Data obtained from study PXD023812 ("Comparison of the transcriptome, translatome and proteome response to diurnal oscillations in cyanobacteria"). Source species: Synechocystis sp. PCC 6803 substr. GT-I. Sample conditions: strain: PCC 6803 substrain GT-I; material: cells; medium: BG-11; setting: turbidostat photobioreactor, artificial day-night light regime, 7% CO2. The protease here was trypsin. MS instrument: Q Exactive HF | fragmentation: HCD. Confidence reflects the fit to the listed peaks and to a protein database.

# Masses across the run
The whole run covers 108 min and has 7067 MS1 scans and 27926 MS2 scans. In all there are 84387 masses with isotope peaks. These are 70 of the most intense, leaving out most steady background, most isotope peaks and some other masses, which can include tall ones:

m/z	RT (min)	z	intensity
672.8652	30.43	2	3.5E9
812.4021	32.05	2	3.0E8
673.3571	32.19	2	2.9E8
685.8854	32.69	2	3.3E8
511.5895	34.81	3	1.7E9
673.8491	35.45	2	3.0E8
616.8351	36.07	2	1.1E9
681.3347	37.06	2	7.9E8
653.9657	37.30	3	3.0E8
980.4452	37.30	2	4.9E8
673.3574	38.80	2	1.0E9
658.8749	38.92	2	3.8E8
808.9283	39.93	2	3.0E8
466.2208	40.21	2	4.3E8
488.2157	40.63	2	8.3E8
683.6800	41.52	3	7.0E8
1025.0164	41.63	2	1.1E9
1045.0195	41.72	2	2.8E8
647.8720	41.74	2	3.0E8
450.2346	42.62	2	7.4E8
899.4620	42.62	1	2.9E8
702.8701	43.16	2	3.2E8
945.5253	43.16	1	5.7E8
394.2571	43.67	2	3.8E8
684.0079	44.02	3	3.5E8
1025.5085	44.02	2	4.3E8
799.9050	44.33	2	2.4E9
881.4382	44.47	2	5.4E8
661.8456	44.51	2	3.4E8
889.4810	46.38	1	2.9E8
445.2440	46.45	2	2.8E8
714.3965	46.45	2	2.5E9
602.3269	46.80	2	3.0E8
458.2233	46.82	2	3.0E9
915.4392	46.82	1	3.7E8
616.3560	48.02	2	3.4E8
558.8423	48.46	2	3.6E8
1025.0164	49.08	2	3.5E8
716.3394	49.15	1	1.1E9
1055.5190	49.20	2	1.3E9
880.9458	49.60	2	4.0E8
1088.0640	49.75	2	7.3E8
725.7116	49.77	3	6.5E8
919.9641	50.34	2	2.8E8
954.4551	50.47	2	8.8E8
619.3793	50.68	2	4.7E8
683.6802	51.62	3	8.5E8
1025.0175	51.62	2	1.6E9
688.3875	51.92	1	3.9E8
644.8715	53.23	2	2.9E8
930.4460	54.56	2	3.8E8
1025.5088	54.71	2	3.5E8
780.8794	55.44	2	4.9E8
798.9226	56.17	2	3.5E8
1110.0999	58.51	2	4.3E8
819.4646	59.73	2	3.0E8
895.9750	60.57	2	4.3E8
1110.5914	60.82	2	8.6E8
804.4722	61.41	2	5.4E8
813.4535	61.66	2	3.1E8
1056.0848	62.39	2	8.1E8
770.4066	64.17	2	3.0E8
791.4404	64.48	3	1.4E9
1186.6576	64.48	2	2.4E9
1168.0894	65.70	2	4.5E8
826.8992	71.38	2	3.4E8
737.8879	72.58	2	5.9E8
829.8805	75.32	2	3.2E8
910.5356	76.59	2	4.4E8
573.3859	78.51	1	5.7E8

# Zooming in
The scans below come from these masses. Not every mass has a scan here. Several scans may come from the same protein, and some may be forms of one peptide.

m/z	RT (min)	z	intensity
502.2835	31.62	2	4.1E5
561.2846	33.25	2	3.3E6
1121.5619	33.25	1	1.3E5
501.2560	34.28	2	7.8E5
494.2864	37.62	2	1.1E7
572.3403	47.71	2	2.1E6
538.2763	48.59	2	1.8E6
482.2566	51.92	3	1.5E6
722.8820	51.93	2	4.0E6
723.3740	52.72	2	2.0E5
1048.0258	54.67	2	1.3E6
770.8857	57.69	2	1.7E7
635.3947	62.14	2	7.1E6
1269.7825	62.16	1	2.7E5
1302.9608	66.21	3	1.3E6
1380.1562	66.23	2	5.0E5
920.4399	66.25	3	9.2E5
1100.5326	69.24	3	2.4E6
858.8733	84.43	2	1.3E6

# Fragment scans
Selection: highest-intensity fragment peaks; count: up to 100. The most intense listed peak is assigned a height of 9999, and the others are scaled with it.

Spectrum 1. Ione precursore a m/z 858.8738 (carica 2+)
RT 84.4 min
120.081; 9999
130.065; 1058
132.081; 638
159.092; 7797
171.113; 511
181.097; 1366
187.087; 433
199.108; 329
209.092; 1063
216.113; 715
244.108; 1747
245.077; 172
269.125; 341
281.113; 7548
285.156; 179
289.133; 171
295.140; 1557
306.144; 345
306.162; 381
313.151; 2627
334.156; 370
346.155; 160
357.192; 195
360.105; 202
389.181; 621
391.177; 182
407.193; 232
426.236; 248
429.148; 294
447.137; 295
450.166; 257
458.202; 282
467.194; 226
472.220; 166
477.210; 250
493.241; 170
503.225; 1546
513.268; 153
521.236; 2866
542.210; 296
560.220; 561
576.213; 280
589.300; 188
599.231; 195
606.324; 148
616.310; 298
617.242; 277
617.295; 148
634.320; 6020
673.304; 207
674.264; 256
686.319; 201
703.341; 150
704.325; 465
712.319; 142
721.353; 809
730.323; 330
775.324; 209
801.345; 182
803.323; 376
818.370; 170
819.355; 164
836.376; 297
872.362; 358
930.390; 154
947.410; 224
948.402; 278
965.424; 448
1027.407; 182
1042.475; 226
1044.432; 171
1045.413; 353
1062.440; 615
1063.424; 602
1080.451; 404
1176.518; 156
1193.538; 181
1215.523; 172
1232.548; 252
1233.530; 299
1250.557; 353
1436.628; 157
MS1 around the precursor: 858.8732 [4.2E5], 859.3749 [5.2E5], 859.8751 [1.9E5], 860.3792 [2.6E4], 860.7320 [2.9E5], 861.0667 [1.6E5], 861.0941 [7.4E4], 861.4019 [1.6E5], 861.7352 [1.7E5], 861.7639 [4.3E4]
Likeliest peptide: [Gln->pyro-Glu]-QPPTNLSDEDIGWFD
Confidence: very high, 99%
Identified fragments: 120.081 (immonium F), 159.092 (immonium W), 281.113 (y2), 634.320 (b6), 521.236 (b5), 313.151 (PTN internal), 244.108 (GW internal), 295.140 (PTN-H2O internal), 503.225 (b5-H2O), 181.097 (a2), 209.092 (b2), 721.353 (b7), 216.113 (GW-CO internal), 389.181 (b4-H2O), 1062.440 (b10-H2O), 1063.424 (b10-NH3), 171.113 (IG internal), 704.325 (b7-NH3), 965.424 (b9), 1080.451 (b10), 306.162 (WF-CO internal), 334.156 (WF internal), 1250.557 (b12), 306.144 (b3), 199.108 (PT internal), 1233.530 (b12-NH3), 616.310 (b6-H2O), 836.376 (b8), 447.137 (SDED internal), 948.402 (b9-NH3), 1232.548 (b12-H2O), 426.236 (PTNL internal), 407.193 (b4), 467.194 (y3), 947.410 (b9-H2O), 360.105 (DED internal), 357.192 (IGW internal), 391.177 (GWF internal), 1193.538 (b11), 245.077 (DE internal), 493.241 (a5), 818.370 (b8-H2O), 472.220 (DIGW internal), 819.355 (b8-NH3), 1436.628 (b13), 1176.518 (b11-NH3), 513.268 (PTNLS internal), 703.341 (b7-H2O), 617.295 (b6-NH3), 606.324 (a6)

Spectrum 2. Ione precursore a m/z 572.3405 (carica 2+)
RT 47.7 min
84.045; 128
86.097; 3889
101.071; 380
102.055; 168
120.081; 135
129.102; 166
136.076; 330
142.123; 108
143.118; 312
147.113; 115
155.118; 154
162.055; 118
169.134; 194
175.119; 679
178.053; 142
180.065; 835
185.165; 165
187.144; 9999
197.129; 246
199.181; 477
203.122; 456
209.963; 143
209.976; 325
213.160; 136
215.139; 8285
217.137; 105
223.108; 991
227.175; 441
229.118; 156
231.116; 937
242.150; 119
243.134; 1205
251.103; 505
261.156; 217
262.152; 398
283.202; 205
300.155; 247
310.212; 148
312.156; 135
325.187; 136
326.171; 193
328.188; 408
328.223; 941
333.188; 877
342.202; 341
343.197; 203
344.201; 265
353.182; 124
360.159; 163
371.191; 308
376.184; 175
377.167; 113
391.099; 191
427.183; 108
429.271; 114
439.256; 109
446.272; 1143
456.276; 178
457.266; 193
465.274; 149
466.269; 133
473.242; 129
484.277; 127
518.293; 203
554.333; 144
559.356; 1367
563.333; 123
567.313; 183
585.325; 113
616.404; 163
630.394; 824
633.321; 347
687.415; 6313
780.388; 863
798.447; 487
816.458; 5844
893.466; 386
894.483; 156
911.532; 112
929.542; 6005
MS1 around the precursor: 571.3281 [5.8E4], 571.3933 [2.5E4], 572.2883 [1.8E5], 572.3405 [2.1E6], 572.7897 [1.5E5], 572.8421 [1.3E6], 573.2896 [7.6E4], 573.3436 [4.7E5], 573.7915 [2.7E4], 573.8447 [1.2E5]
Likeliest peptide: TLLEGALLASR
Confidence: very high, 99%
Identified fragments: 187.144 (a2), 215.139 (b2), 687.415 (y7), 929.542 (y9), 816.458 (y8), 86.097 (immonium L/I), 559.356 (y5), 243.134 (LE internal), 446.272 (y4), 328.223 (b3), 333.188 (y3), 630.394 (y6), 175.119 (y1), 798.447 (y8-H2O), 199.181 (LL-CO internal), 227.175 (LL internal), 262.152 (y2), 371.191 (LEGA internal), 300.155 (LEG internal), 197.129 (b2-H2O), 457.266 (b4), 567.313 (b6-H2O), 102.055 (immonium E), 465.274 (y9 2+), 310.212 (b3-H2O), 84.045 (immonium E-H2O), 563.333 (prec-H2O 2+), 242.150 (GAL internal), 429.271 (a4), 585.325 (b6), 911.532 (y9-H2O), 439.256 (b4-H2O)

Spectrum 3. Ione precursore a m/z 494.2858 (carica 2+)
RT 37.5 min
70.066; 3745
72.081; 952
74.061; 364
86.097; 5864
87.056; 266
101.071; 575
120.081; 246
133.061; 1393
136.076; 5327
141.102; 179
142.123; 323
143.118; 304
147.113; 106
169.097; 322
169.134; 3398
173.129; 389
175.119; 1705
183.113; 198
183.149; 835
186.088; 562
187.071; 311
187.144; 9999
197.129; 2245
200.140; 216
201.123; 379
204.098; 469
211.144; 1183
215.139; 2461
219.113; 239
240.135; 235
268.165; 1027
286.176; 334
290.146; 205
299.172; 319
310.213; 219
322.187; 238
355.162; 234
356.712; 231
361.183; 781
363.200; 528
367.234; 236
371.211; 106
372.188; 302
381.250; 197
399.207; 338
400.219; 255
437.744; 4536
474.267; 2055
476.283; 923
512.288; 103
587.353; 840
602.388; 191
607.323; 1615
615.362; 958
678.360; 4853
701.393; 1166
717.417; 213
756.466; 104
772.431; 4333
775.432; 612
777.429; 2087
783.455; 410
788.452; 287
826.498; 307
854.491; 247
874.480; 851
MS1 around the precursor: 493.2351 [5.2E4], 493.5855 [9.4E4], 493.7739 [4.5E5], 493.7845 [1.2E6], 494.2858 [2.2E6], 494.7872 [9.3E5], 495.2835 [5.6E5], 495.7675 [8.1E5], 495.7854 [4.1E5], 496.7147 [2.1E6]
Likeliest peptide: IPVAMITSR
Confidence: moderate, 65%
Alternative assignments: IPVAMLTSR, very low, 30%
Leucine and isoleucine cannot be told apart here.
Identified fragments for the first candidate: 86.097 (immonium L/I), 678.360 (y6), 437.744 (y8 2+), 70.066 (immonium P), 777.429 (y7), 175.119 (y1), 607.323 (y5), 211.144 (b2), 268.165 (PVA internal), 72.081 (immonium V), 476.283 (y4), 874.480 (y8), 183.149 (a2), 363.200 (y3), 74.061 (immonium T), 399.207 (PVAM internal), 310.213 (b3), 381.250 (b4), 512.288 (b5)
Likely also present: TIANIIADR [z=2] - 215.139 (b2), 286.176 (b3), 290.146 (y2), 361.183 (y3), 400.219 (b4), 474.267 (y4), 587.353 (y5), 701.393 (y6), 772.431 (y7)

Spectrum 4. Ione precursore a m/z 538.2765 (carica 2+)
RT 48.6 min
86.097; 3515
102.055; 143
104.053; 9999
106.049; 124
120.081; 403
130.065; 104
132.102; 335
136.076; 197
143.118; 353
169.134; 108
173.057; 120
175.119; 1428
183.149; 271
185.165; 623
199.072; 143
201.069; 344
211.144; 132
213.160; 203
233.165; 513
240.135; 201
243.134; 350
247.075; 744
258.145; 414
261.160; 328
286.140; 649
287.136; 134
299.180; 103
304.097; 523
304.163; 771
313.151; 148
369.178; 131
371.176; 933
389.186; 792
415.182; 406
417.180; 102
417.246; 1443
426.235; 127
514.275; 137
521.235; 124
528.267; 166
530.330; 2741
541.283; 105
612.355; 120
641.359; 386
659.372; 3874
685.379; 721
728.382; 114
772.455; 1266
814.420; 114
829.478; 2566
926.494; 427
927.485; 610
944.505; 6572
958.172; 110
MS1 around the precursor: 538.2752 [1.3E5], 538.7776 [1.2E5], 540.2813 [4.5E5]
Likeliest peptide: MN[Deamidated]GLELLER
Confidence: very high, 99%
Identified fragments: 104.053 (immonium M), 944.505 (y8), 659.372 (y5), 86.097 (immonium L/I), 530.330 (y4), 829.478 (y7), 417.246 (y3), 175.119 (y1), 772.455 (y6), 389.186 (a4), 304.163 (y2), 247.075 (b2), 286.140 (N[Deamidated]GL internal), 927.485 (y8-NH3), 304.097 (b3), 926.494 (y8-H2O), 415.182 (N[Deamidated]GLE internal), 641.359 (y5-H2O), 243.134 (LE internal), 102.055 (immonium E), 287.136 (y2-NH3), 173.057 (N[Deamidated]G internal), 417.180 (b4)

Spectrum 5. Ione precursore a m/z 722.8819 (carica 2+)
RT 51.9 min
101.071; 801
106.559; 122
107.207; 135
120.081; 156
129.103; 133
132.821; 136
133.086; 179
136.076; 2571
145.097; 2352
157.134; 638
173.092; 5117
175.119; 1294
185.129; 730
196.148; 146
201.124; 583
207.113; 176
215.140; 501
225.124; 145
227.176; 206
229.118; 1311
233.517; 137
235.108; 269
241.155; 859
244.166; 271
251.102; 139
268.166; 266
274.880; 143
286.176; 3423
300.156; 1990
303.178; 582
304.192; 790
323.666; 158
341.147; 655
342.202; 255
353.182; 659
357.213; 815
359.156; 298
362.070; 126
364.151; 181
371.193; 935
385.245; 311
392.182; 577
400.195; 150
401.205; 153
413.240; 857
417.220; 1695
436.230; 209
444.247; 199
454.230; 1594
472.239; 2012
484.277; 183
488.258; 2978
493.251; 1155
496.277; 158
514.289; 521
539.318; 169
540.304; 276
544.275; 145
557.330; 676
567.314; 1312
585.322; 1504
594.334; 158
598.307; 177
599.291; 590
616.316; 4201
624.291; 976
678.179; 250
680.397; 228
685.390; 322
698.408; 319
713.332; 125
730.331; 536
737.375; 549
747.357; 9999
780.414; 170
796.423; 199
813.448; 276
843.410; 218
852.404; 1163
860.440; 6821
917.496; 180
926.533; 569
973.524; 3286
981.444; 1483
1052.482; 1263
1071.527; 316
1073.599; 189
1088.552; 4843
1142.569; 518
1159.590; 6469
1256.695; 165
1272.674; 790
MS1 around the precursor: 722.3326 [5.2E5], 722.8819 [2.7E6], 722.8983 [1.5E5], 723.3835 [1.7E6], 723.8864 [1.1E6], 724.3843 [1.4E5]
Likeliest peptide: TAIADLLMQANQR
Confidence: very high, 99%
Identified fragments: 747.357 (y6), 860.440 (y7), 1159.590 (y10), 173.092 (b2), 1088.552 (y9), 616.316 (y5), 286.176 (b3), 973.524 (y8), 488.258 (y4), 145.097 (a2), 472.239 (b5), 300.156 (IAD internal), 417.220 (y3), 454.230 (b5-H2O), 585.322 (b6), 567.314 (b6-H2O), 229.118 (DL internal), 175.119 (y1), 371.193 (AIAD internal), 413.240 (IADL internal), 357.213 (b4), 101.071 (immonium Q), 1272.674 (y11), 185.129 (AI internal), 557.330 (a6), 157.134 (AI-CO internal), 599.291 (y5-NH3), 201.124 (DL-CO internal), 303.178 (y2), 730.331 (y6-NH3), 698.408 (b7), 1071.527 (y9-NH3), 268.166 (b3-H2O), 342.202 (DLL internal), 680.397 (b7-H2O), 843.410 (y7-NH3), 227.176 (LL internal), 444.247 (a5), 400.195 (y3-NH3)

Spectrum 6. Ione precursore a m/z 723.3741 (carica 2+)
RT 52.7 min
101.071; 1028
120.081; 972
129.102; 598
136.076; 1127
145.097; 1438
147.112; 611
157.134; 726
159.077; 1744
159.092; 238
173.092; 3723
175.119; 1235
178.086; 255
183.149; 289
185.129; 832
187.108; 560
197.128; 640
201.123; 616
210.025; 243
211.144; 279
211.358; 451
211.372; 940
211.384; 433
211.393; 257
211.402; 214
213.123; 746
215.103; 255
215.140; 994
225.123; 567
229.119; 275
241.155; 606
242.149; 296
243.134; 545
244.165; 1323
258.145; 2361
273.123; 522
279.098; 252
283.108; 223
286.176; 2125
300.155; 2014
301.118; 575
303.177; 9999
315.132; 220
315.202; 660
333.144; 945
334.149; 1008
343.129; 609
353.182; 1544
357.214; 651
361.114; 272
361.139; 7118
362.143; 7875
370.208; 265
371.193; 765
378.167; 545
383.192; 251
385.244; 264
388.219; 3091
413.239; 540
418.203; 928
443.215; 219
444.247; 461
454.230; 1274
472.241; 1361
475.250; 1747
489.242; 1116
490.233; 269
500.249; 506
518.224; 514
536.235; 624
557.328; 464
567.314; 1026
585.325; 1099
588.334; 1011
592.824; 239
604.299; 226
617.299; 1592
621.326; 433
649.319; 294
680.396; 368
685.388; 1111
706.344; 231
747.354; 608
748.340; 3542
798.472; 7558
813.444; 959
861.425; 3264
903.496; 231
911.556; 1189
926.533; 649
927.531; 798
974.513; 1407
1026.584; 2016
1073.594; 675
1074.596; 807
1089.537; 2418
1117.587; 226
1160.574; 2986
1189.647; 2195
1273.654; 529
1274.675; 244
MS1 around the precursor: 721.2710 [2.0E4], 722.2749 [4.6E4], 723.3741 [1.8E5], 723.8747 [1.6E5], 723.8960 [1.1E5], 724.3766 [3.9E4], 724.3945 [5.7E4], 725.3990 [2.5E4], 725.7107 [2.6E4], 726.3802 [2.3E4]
Relative to scan 5, the neutral mass is about 0.98 Da heavier. The peaks in common include that scan's b2, b3, b4, b5, b6, y1 and y2. Moved by the same mass: that scan's y3 to 418.203, y4 to 489.242, y5 to 617.299, y6 to 748.340, y7 to 861.425.
Likeliest peptide: TAIADLLMQAN[Deamidated]QR
Confidence: very high, 98%
Identified fragments: 303.177 (y2), 173.092 (b2), 748.340 (y6), 861.425 (y7), 1160.574 (y10), 1089.537 (y9), 286.176 (b3), 300.155 (IAD internal), 617.299 (y5), 145.097 (a2), 974.513 (y8), 472.241 (b5), 454.230 (b5-H2O), 175.119 (y1), 489.242 (y4), 585.325 (b6), 101.071 (immonium Q), 567.314 (b6-H2O), 418.203 (y3), 371.193 (AIAD internal), 357.214 (b4), 413.239 (IADL internal), 1273.654 (y11), 557.328 (a6), 444.247 (a5), 680.396 (b7-H2O), 315.132 (QAN[Deamidated] internal)

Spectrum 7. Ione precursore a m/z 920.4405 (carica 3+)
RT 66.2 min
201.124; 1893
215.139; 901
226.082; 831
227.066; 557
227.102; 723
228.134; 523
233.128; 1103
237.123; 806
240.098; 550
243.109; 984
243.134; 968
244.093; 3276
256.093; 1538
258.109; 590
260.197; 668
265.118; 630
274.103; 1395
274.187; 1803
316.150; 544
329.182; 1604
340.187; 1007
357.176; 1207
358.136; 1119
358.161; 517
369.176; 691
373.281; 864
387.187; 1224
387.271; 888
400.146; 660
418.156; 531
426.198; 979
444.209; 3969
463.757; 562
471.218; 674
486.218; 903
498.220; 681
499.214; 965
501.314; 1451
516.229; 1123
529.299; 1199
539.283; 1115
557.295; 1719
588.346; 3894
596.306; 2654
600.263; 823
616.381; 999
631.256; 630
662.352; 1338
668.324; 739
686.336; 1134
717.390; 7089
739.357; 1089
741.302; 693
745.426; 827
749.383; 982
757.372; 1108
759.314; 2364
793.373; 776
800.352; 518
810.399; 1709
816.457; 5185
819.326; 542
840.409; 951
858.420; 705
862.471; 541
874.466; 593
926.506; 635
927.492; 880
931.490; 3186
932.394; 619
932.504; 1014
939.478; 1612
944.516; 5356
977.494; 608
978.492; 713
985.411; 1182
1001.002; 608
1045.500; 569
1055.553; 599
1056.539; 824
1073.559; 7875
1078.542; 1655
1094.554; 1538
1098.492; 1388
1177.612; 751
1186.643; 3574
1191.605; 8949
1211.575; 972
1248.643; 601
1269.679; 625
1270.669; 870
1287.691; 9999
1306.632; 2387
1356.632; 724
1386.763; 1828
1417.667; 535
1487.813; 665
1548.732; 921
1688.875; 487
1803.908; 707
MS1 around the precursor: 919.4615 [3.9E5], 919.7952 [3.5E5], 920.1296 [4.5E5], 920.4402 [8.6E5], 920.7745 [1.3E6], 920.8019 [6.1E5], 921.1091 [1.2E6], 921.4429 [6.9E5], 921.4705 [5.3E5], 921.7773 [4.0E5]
Likeliest peptide: N[Deamidated]SALEDQPELLNQDPYGEEGWLIK
Confidence: very high, 98%
Identified fragments: 1191.605 (y10), 931.490 (y8), 596.306 (y10 2+), 1306.632 (y11), 759.314 (b7), 256.093 (b3-H2O), 1094.554 (y9), 274.103 (b3), 1098.492 (b10), 387.187 (b4), 985.411 (b9), 516.229 (b5), 358.136 (NQD internal), 340.187 (PEL internal), 616.381 (y5), 1211.575 (b11), 1548.732 (y13), 486.218 (LEDQ internal), 373.281 (y3), 745.426 (y6), 741.302 (b7-H2O), 369.176 (b4-H2O), 498.220 (b5-H2O), 471.218 (LNQD internal), 260.197 (y2), 631.256 (b6), 1001.002 (y17 2+), 874.466 (y7), 1417.667 (y12-NH3), 358.161 (LED internal)

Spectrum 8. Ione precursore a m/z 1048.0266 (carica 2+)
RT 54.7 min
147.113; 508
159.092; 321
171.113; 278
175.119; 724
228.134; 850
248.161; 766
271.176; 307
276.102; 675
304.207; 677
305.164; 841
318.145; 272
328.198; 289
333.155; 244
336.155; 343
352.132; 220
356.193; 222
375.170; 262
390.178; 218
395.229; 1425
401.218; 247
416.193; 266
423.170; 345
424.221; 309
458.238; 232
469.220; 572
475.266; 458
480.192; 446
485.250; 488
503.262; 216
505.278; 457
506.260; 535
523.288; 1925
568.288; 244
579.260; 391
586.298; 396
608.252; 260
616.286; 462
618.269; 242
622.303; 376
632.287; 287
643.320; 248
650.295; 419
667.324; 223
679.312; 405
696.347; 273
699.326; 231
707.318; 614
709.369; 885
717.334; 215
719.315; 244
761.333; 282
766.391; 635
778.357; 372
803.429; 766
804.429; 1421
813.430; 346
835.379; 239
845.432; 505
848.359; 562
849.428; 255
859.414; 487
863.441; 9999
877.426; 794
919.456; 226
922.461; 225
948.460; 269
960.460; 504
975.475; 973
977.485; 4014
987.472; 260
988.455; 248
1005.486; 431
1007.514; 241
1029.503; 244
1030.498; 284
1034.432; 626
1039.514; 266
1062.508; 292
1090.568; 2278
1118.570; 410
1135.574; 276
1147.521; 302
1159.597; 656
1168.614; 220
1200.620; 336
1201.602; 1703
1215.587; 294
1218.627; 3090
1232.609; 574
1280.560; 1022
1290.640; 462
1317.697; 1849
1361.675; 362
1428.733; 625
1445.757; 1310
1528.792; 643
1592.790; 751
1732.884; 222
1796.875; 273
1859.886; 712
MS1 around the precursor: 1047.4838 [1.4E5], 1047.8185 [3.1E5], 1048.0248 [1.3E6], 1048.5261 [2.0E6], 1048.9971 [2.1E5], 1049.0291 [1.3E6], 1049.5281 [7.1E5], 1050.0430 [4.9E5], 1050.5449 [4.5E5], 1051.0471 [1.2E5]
Likeliest peptide: GIGAGFM[Oxidation]QVQLNPGWQFTK
Confidence: very high, 99%
Identified fragments: 863.441 (y7), 977.485 (y8), 1218.627 (y10), 1090.568 (y9), 523.288 (y4), 1317.697 (y11), 1201.602 (y10-NH3), 395.229 (y3), 1445.757 (y12), 709.369 (y5), 228.134 (b3), 877.426 (b9), 248.161 (y2), 1592.790 (y13), 276.102 (M[Oxidation]Q internal), 1528.792 (y13-CH4SO), 766.391 (y6), 1428.733 (y12-NH3), 1232.609 (b12), 469.220 (PGWQ internal), 506.260 (y4-NH3), 147.113 (y1), 845.432 (y7-H2O), 960.460 (y8-NH3), 485.250 (b6-H2O), 859.414 (b9-H2O), 616.286 (PGWQF internal), 475.266 (a6), 505.278 (y4-H2O), 480.192 (GFM[Oxidation]Q internal), 1005.486 (b10), 650.295 (b7), 1118.570 (b11), 586.298 (b7-CH4SO), 622.303 (a7), 778.357 (b8), 813.430 (b9-CH4SO), 423.170 (FM[Oxidation]Q internal), 1200.620 (y10-H2O), 159.092 (immonium W), 1215.587 (b12-NH3), 328.198 (a5), 632.287 (b7-H2O), 761.333 (b8-NH3), 171.113 (b2), 1796.875 (y15), 1039.514 (prec-NH3 2+), 375.170 (M[Oxidation]QV internal), 987.472 (b10-H2O), 849.428 (a9), 988.455 (b10-NH3), 333.155 (GAGF internal), 1732.884 (y15-CH4SO), 356.193 (b5), 1168.614 (b12-CH4SO), 352.132 (GFM[Oxidation] internal), 503.262 (b6), 717.334 (PGWQFT internal)

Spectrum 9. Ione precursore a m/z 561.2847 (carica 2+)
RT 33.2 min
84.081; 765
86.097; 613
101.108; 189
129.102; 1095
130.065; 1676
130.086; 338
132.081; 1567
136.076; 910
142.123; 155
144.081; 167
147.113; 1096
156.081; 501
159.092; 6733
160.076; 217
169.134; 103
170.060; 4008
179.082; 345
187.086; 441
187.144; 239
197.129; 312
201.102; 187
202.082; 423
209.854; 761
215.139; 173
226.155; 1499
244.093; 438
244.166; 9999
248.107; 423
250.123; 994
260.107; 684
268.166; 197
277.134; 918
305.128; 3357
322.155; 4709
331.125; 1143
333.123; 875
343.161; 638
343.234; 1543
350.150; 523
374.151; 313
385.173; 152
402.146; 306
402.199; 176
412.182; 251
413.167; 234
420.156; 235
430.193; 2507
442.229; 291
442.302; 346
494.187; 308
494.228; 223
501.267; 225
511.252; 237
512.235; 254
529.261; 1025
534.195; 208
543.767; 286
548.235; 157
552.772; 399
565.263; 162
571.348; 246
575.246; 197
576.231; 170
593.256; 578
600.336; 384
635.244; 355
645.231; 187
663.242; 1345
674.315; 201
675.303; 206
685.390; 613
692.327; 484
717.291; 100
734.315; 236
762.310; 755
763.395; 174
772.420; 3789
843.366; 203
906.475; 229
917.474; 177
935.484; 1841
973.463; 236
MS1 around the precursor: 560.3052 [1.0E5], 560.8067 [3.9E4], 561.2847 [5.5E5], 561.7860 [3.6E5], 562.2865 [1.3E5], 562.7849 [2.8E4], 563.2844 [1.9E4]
Likeliest peptide: WYSNEVVPK
Confidence: very high, 99%
Identified fragments: 244.166 (y2), 159.092 (immonium W), 322.155 (a2), 772.420 (y7), 430.193 (SNEV internal), 935.484 (y8), 343.234 (y3), 226.155 (y2-H2O), 663.242 (b5-NH3), 331.125 (SNE internal), 147.113 (y1), 129.102 (y1-H2O), 136.076 (immonium Y), 84.081 (immonium K-NH3), 762.310 (b6-NH3), 343.161 (NEV internal), 685.390 (y6), 350.150 (b2), 244.093 (NE internal), 202.082 (SN internal), 552.772 (prec-NH3 2+), 442.302 (y4), 130.086 (y1-NH3), 197.129 (VP internal), 494.187 (YSNE internal), 442.229 (NEVV internal), 571.348 (y5), 534.195 (b4-NH3), 101.108 (immonium K), 917.474 (y8-H2O), 169.134 (VP-CO internal)

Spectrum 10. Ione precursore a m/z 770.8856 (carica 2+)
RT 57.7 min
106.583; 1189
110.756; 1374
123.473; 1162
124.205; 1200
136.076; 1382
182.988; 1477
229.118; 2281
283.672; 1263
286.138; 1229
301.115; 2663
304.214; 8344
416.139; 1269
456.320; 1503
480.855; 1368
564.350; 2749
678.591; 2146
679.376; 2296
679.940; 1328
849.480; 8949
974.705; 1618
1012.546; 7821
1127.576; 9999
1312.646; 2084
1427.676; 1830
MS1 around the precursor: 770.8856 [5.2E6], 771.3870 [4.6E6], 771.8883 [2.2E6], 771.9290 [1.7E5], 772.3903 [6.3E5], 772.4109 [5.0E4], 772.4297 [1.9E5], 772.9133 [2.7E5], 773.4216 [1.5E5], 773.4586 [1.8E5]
Likeliest peptide: IDGQDYGLDYLLR
Confidence: very high, 99%
Identified fragments: 1127.576 (y9), 849.480 (y7), 1012.546 (y8), 564.350 (y4), 301.115 (DGQ internal), 679.376 (y5), 229.118 (b2), 1312.646 (y11), 1427.676 (y12), 136.076 (immonium Y), 416.139 (DGQD internal), 286.138 (b3)

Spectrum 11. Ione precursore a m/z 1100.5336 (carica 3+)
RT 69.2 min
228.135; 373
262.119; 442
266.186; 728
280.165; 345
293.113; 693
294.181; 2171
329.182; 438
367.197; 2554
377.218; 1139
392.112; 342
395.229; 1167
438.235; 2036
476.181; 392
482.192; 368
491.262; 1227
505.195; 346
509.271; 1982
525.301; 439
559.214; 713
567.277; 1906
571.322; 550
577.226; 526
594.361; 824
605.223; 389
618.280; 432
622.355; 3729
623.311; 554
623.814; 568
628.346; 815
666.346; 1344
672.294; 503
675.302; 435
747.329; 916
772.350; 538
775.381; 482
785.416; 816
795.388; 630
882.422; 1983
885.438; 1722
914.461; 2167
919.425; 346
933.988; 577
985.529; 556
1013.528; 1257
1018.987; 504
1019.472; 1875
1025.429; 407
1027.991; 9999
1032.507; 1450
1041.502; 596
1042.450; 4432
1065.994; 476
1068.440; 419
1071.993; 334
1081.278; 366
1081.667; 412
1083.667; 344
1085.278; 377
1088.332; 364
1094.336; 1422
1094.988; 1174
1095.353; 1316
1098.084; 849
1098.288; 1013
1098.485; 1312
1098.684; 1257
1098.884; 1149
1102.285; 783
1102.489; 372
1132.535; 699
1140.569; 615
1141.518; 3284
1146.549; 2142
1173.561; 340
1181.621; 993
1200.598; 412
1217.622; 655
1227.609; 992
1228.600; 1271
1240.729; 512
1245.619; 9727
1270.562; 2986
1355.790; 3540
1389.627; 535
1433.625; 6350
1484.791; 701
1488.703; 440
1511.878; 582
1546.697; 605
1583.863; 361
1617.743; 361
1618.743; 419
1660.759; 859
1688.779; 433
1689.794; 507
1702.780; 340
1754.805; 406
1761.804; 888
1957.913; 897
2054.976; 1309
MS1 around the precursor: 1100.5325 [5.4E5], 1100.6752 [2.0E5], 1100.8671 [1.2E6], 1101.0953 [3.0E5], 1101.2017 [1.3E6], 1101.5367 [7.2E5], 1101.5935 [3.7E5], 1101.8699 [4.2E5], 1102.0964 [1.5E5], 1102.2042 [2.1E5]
Likeliest peptide: ILDEM[Oxidation]GPLFNVPPVTNIYEVC[Carbamidomethyl]SEVEAYGK
Confidence: very high, 99%
Identified fragments: 1027.991 (y18 2+), 1245.619 (b11), 1433.625 (y12), 1042.450 (y9), 622.355 (PPVTNI internal), 1141.518 (y10), 1270.562 (y11), 367.197 (y3), 294.181 (VPP internal), 1146.549 (b10), 438.235 (y4), 882.422 (y8), 509.271 (PPVTN internal), 567.277 (y5), 1019.472 (y18-NH3 2+), 885.438 (b8), 1032.507 (b9), 666.346 (y6), 2054.976 (y18), 1228.600 (b11-NH3), 395.229 (PPVT internal), 1181.621 (b11-CH4SO), 1227.609 (b11-H2O), 1957.913 (y17), 1761.804 (y15), 1660.759 (y14), 293.113 (YE internal), 1217.622 (a11), 795.388 (y7), 1546.697 (y13), 571.322 (PLFNV internal), 772.350 (b7), 1018.987 (y18-H2O 2+), 262.119 (FN internal), 525.301 (PVTNI internal), 329.182 (TNI internal), 675.302 (b6), 618.280 (b5), 1025.429 (y9-NH3), 476.181 (EVC[Carbamidomethyl]S internal), 228.135 (NI internal), 505.195 (LDEM[Oxidation] internal), 392.112 (DEM[Oxidation] internal)

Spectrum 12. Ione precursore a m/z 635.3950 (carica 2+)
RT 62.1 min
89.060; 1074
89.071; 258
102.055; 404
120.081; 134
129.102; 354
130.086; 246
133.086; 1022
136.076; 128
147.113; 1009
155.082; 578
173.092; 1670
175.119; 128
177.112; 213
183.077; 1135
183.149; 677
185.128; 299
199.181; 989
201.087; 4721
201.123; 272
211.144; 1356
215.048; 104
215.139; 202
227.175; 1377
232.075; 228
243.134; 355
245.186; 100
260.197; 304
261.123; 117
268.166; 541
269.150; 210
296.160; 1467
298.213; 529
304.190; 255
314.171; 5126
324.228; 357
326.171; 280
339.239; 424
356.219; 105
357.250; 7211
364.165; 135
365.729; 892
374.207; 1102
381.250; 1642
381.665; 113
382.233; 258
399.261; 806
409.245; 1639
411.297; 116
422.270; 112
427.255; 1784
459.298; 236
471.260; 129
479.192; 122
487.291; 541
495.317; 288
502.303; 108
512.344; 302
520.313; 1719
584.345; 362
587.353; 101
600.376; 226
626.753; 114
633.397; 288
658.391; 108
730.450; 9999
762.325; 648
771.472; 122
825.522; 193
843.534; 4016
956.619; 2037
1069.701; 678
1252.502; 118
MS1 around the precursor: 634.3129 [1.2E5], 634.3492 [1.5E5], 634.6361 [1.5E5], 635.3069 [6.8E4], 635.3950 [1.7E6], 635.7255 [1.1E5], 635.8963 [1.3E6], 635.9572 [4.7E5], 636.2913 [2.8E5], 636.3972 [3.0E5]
Likeliest peptide: EALLLPLYPLK
Confidence: very high, 99%
Identified fragments: 730.450 (y6), 357.250 (y3), 314.171 (b3), 201.087 (b2), 843.534 (y7), 956.619 (y8), 427.255 (b4), 520.313 (y4), 173.092 (a2), 409.245 (b4-H2O), 296.160 (b3-H2O), 227.175 (LL internal), 211.144 (LP internal), 183.077 (b2-H2O), 374.207 (PLY internal), 147.113 (y1), 199.181 (LL-CO internal), 365.729 (y6 2+), 399.261 (a4), 1069.701 (y9), 183.149 (LP-CO internal), 487.291 (LPLY internal), 298.213 (ALL internal), 339.239 (y3-H2O), 102.055 (a1), 584.345 (PLYPL internal), 324.228 (LLP internal), 129.102 (y1-H2O), 260.197 (y2), 185.128 (AL internal), 633.397 (y5), 130.086 (y1-NH3), 471.260 (PLYP internal), 136.076 (immonium Y), 261.123 (YP internal), 411.297 (ALLL internal), 422.270 (y7 2+), 502.303 (y4-H2O)

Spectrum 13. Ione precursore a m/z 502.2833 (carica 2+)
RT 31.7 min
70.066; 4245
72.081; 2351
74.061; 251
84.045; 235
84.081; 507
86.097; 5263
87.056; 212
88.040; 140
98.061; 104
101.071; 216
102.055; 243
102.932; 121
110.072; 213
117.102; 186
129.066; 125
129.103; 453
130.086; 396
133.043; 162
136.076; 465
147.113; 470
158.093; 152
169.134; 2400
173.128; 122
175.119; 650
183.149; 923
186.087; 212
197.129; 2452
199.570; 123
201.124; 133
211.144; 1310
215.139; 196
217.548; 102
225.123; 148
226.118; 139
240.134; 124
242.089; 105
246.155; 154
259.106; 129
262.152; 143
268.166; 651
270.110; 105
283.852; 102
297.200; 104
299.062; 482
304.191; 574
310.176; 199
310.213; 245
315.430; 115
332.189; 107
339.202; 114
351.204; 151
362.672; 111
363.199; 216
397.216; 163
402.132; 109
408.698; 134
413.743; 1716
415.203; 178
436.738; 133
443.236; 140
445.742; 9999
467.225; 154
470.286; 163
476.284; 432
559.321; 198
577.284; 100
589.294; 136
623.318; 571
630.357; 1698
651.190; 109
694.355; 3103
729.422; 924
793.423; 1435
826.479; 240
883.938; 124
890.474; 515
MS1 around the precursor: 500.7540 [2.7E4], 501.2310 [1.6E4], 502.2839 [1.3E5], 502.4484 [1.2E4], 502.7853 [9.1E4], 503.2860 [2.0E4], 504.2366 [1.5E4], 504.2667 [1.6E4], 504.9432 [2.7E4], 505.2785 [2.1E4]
Likeliest peptide: IPVAM[Oxidation]ITSR
Confidence: moderate, 65%
Alternative assignments: IPVAM[Oxidation]LTSR, very low, 30%
Leucine and isoleucine cannot be told apart here.
Identified fragments for the first candidate: 445.742 (y8 2+), 86.097 (immonium L/I), 70.066 (immonium P), 694.355 (y6), 197.129 (PV internal), 169.134 (PV-CO internal), 72.081 (immonium V), 413.743 (y8-CH4SO 2+), 630.357 (y6-CH4SO), 793.423 (y7), 211.144 (b2), 729.422 (y7-CH4SO), 183.149 (a2), 268.166 (PVA internal), 175.119 (y1), 623.318 (y5), 890.474 (y8), 476.284 (y4), 74.061 (immonium T), 310.213 (b3), 826.479 (y8-CH4SO), 363.199 (y3), 559.321 (y5-CH4SO), 215.139 (IT internal), 415.203 (PVAM[Oxidation] internal), 470.286 (prec-CH4SO 2+), 397.216 (y7 2+), 158.093 (y1-NH3), 262.152 (y2), 436.738 (y8-H2O 2+)

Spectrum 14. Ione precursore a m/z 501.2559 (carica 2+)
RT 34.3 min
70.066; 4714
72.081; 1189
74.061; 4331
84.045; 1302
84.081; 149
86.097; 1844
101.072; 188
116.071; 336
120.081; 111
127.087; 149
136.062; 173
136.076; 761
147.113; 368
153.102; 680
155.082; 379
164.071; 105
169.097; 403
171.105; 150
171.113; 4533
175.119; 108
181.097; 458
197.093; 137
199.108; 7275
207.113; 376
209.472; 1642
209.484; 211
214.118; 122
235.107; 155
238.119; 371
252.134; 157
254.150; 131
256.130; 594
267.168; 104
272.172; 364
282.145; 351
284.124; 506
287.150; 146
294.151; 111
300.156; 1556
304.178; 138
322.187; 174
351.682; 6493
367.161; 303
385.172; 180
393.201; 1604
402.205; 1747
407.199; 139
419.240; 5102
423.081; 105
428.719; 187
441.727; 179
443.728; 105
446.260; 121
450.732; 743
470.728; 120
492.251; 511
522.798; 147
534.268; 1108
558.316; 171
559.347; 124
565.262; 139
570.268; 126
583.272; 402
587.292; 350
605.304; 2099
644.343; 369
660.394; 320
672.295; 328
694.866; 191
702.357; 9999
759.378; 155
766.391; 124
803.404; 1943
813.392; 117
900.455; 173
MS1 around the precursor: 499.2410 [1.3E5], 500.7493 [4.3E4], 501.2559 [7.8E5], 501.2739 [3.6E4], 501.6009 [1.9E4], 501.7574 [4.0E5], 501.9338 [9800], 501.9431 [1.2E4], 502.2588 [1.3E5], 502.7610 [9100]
Likeliest peptide: TPTPADFRP
Confidence: very high, 99%
Identified fragments: 702.357 (y6), 199.108 (b2), 351.682 (y6 2+), 419.240 (y3), 70.066 (immonium P), 171.113 (a2), 74.061 (a1), 605.304 (y5), 803.404 (y7), 402.205 (y7 2+), 393.201 (y7-H2O 2+), 300.156 (b3), 534.268 (y4), 450.732 (y8 2+), 492.251 (prec-H2O 2+), 284.124 (PAD internal), 181.097 (b2-H2O), 169.097 (PA internal), 583.272 (b6), 272.172 (y2), 282.145 (b3-H2O), 587.292 (y5-H2O), 116.071 (y1), 385.172 (TPAD internal), 441.727 (y8-H2O 2+), 900.455 (y8), 565.262 (b6-H2O), 304.178 (FR internal), 120.081 (immonium F), 294.151 (y5-H2O 2+), 443.728 (b8 2+)

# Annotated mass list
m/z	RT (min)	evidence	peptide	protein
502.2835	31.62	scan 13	IPVAM[Oxidation]ITSR (I or L uncertain)	histidine kinase (Q55527)
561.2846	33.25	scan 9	WYSNEVVPK	Ssl2781 protein (P73945)
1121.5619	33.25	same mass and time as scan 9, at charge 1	WYSNEVVPK	Ssl2781 protein (P73945)
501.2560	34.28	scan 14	TPTPADFRP	Sll0319 protein (P74789)
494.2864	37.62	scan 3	IPVAMITSR (I or L uncertain)	histidine kinase (Q55527)
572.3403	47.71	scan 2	TLLEGALLASR	histidine kinase (Q55527)
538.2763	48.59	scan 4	MN[Deamidated]GLELLER	histidine kinase (Q55527)
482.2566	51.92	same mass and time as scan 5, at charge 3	TAIADLLMQANQR	Ssl1533 protein (P74778)
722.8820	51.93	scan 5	TAIADLLMQANQR	Ssl1533 protein (P74778)
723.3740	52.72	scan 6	TAIADLLMQAN[Deamidated]QR	Ssl1533 protein (P74778)
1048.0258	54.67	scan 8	GIGAGFM[Oxidation]QVQLNPGWQFTK	Sll0319 protein (P74789)
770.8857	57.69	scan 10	IDGQDYGLDYLLR	Sll0319 protein (P74789)
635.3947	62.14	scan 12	EALLLPLYPLK	histidine kinase (Q55527)
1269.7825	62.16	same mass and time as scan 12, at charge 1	EALLLPLYPLK	histidine kinase (Q55527)
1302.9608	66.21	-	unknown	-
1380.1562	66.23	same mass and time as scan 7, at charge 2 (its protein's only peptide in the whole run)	N[Deamidated]SALEDQPELLNQDPYGEEGWLIK	gcvH (rests on one peptide)
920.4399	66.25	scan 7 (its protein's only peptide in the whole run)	N[Deamidated]SALEDQPELLNQDPYGEEGWLIK	gcvH (rests on one peptide)
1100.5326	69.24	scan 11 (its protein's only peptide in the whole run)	ILDEM[Oxidation]GPLFNVPPVTNIYEVC[Carbamidomethyl]SEVEAYGK	Slr1437 protein (P73503) (rests on one peptide)
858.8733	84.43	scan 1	[Gln->pyro-Glu]-QPPTNLSDEDIGWFD	Slr0111 protein (Q55887)

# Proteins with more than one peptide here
- Scans 2, 3, 4, 12 and 13: 4 peptides of histidine kinase (slr0322, Q55527). These scans cover residues 336-346, 673-683, 1019-1027 and 1037-1045 of its 1095 residues.
- Scans 8, 10 and 14: 3 peptides of Sll0319 protein (sll0319, P74789). These scans cover residues 105-117, 146-164 and 289-297 of its 297 residues.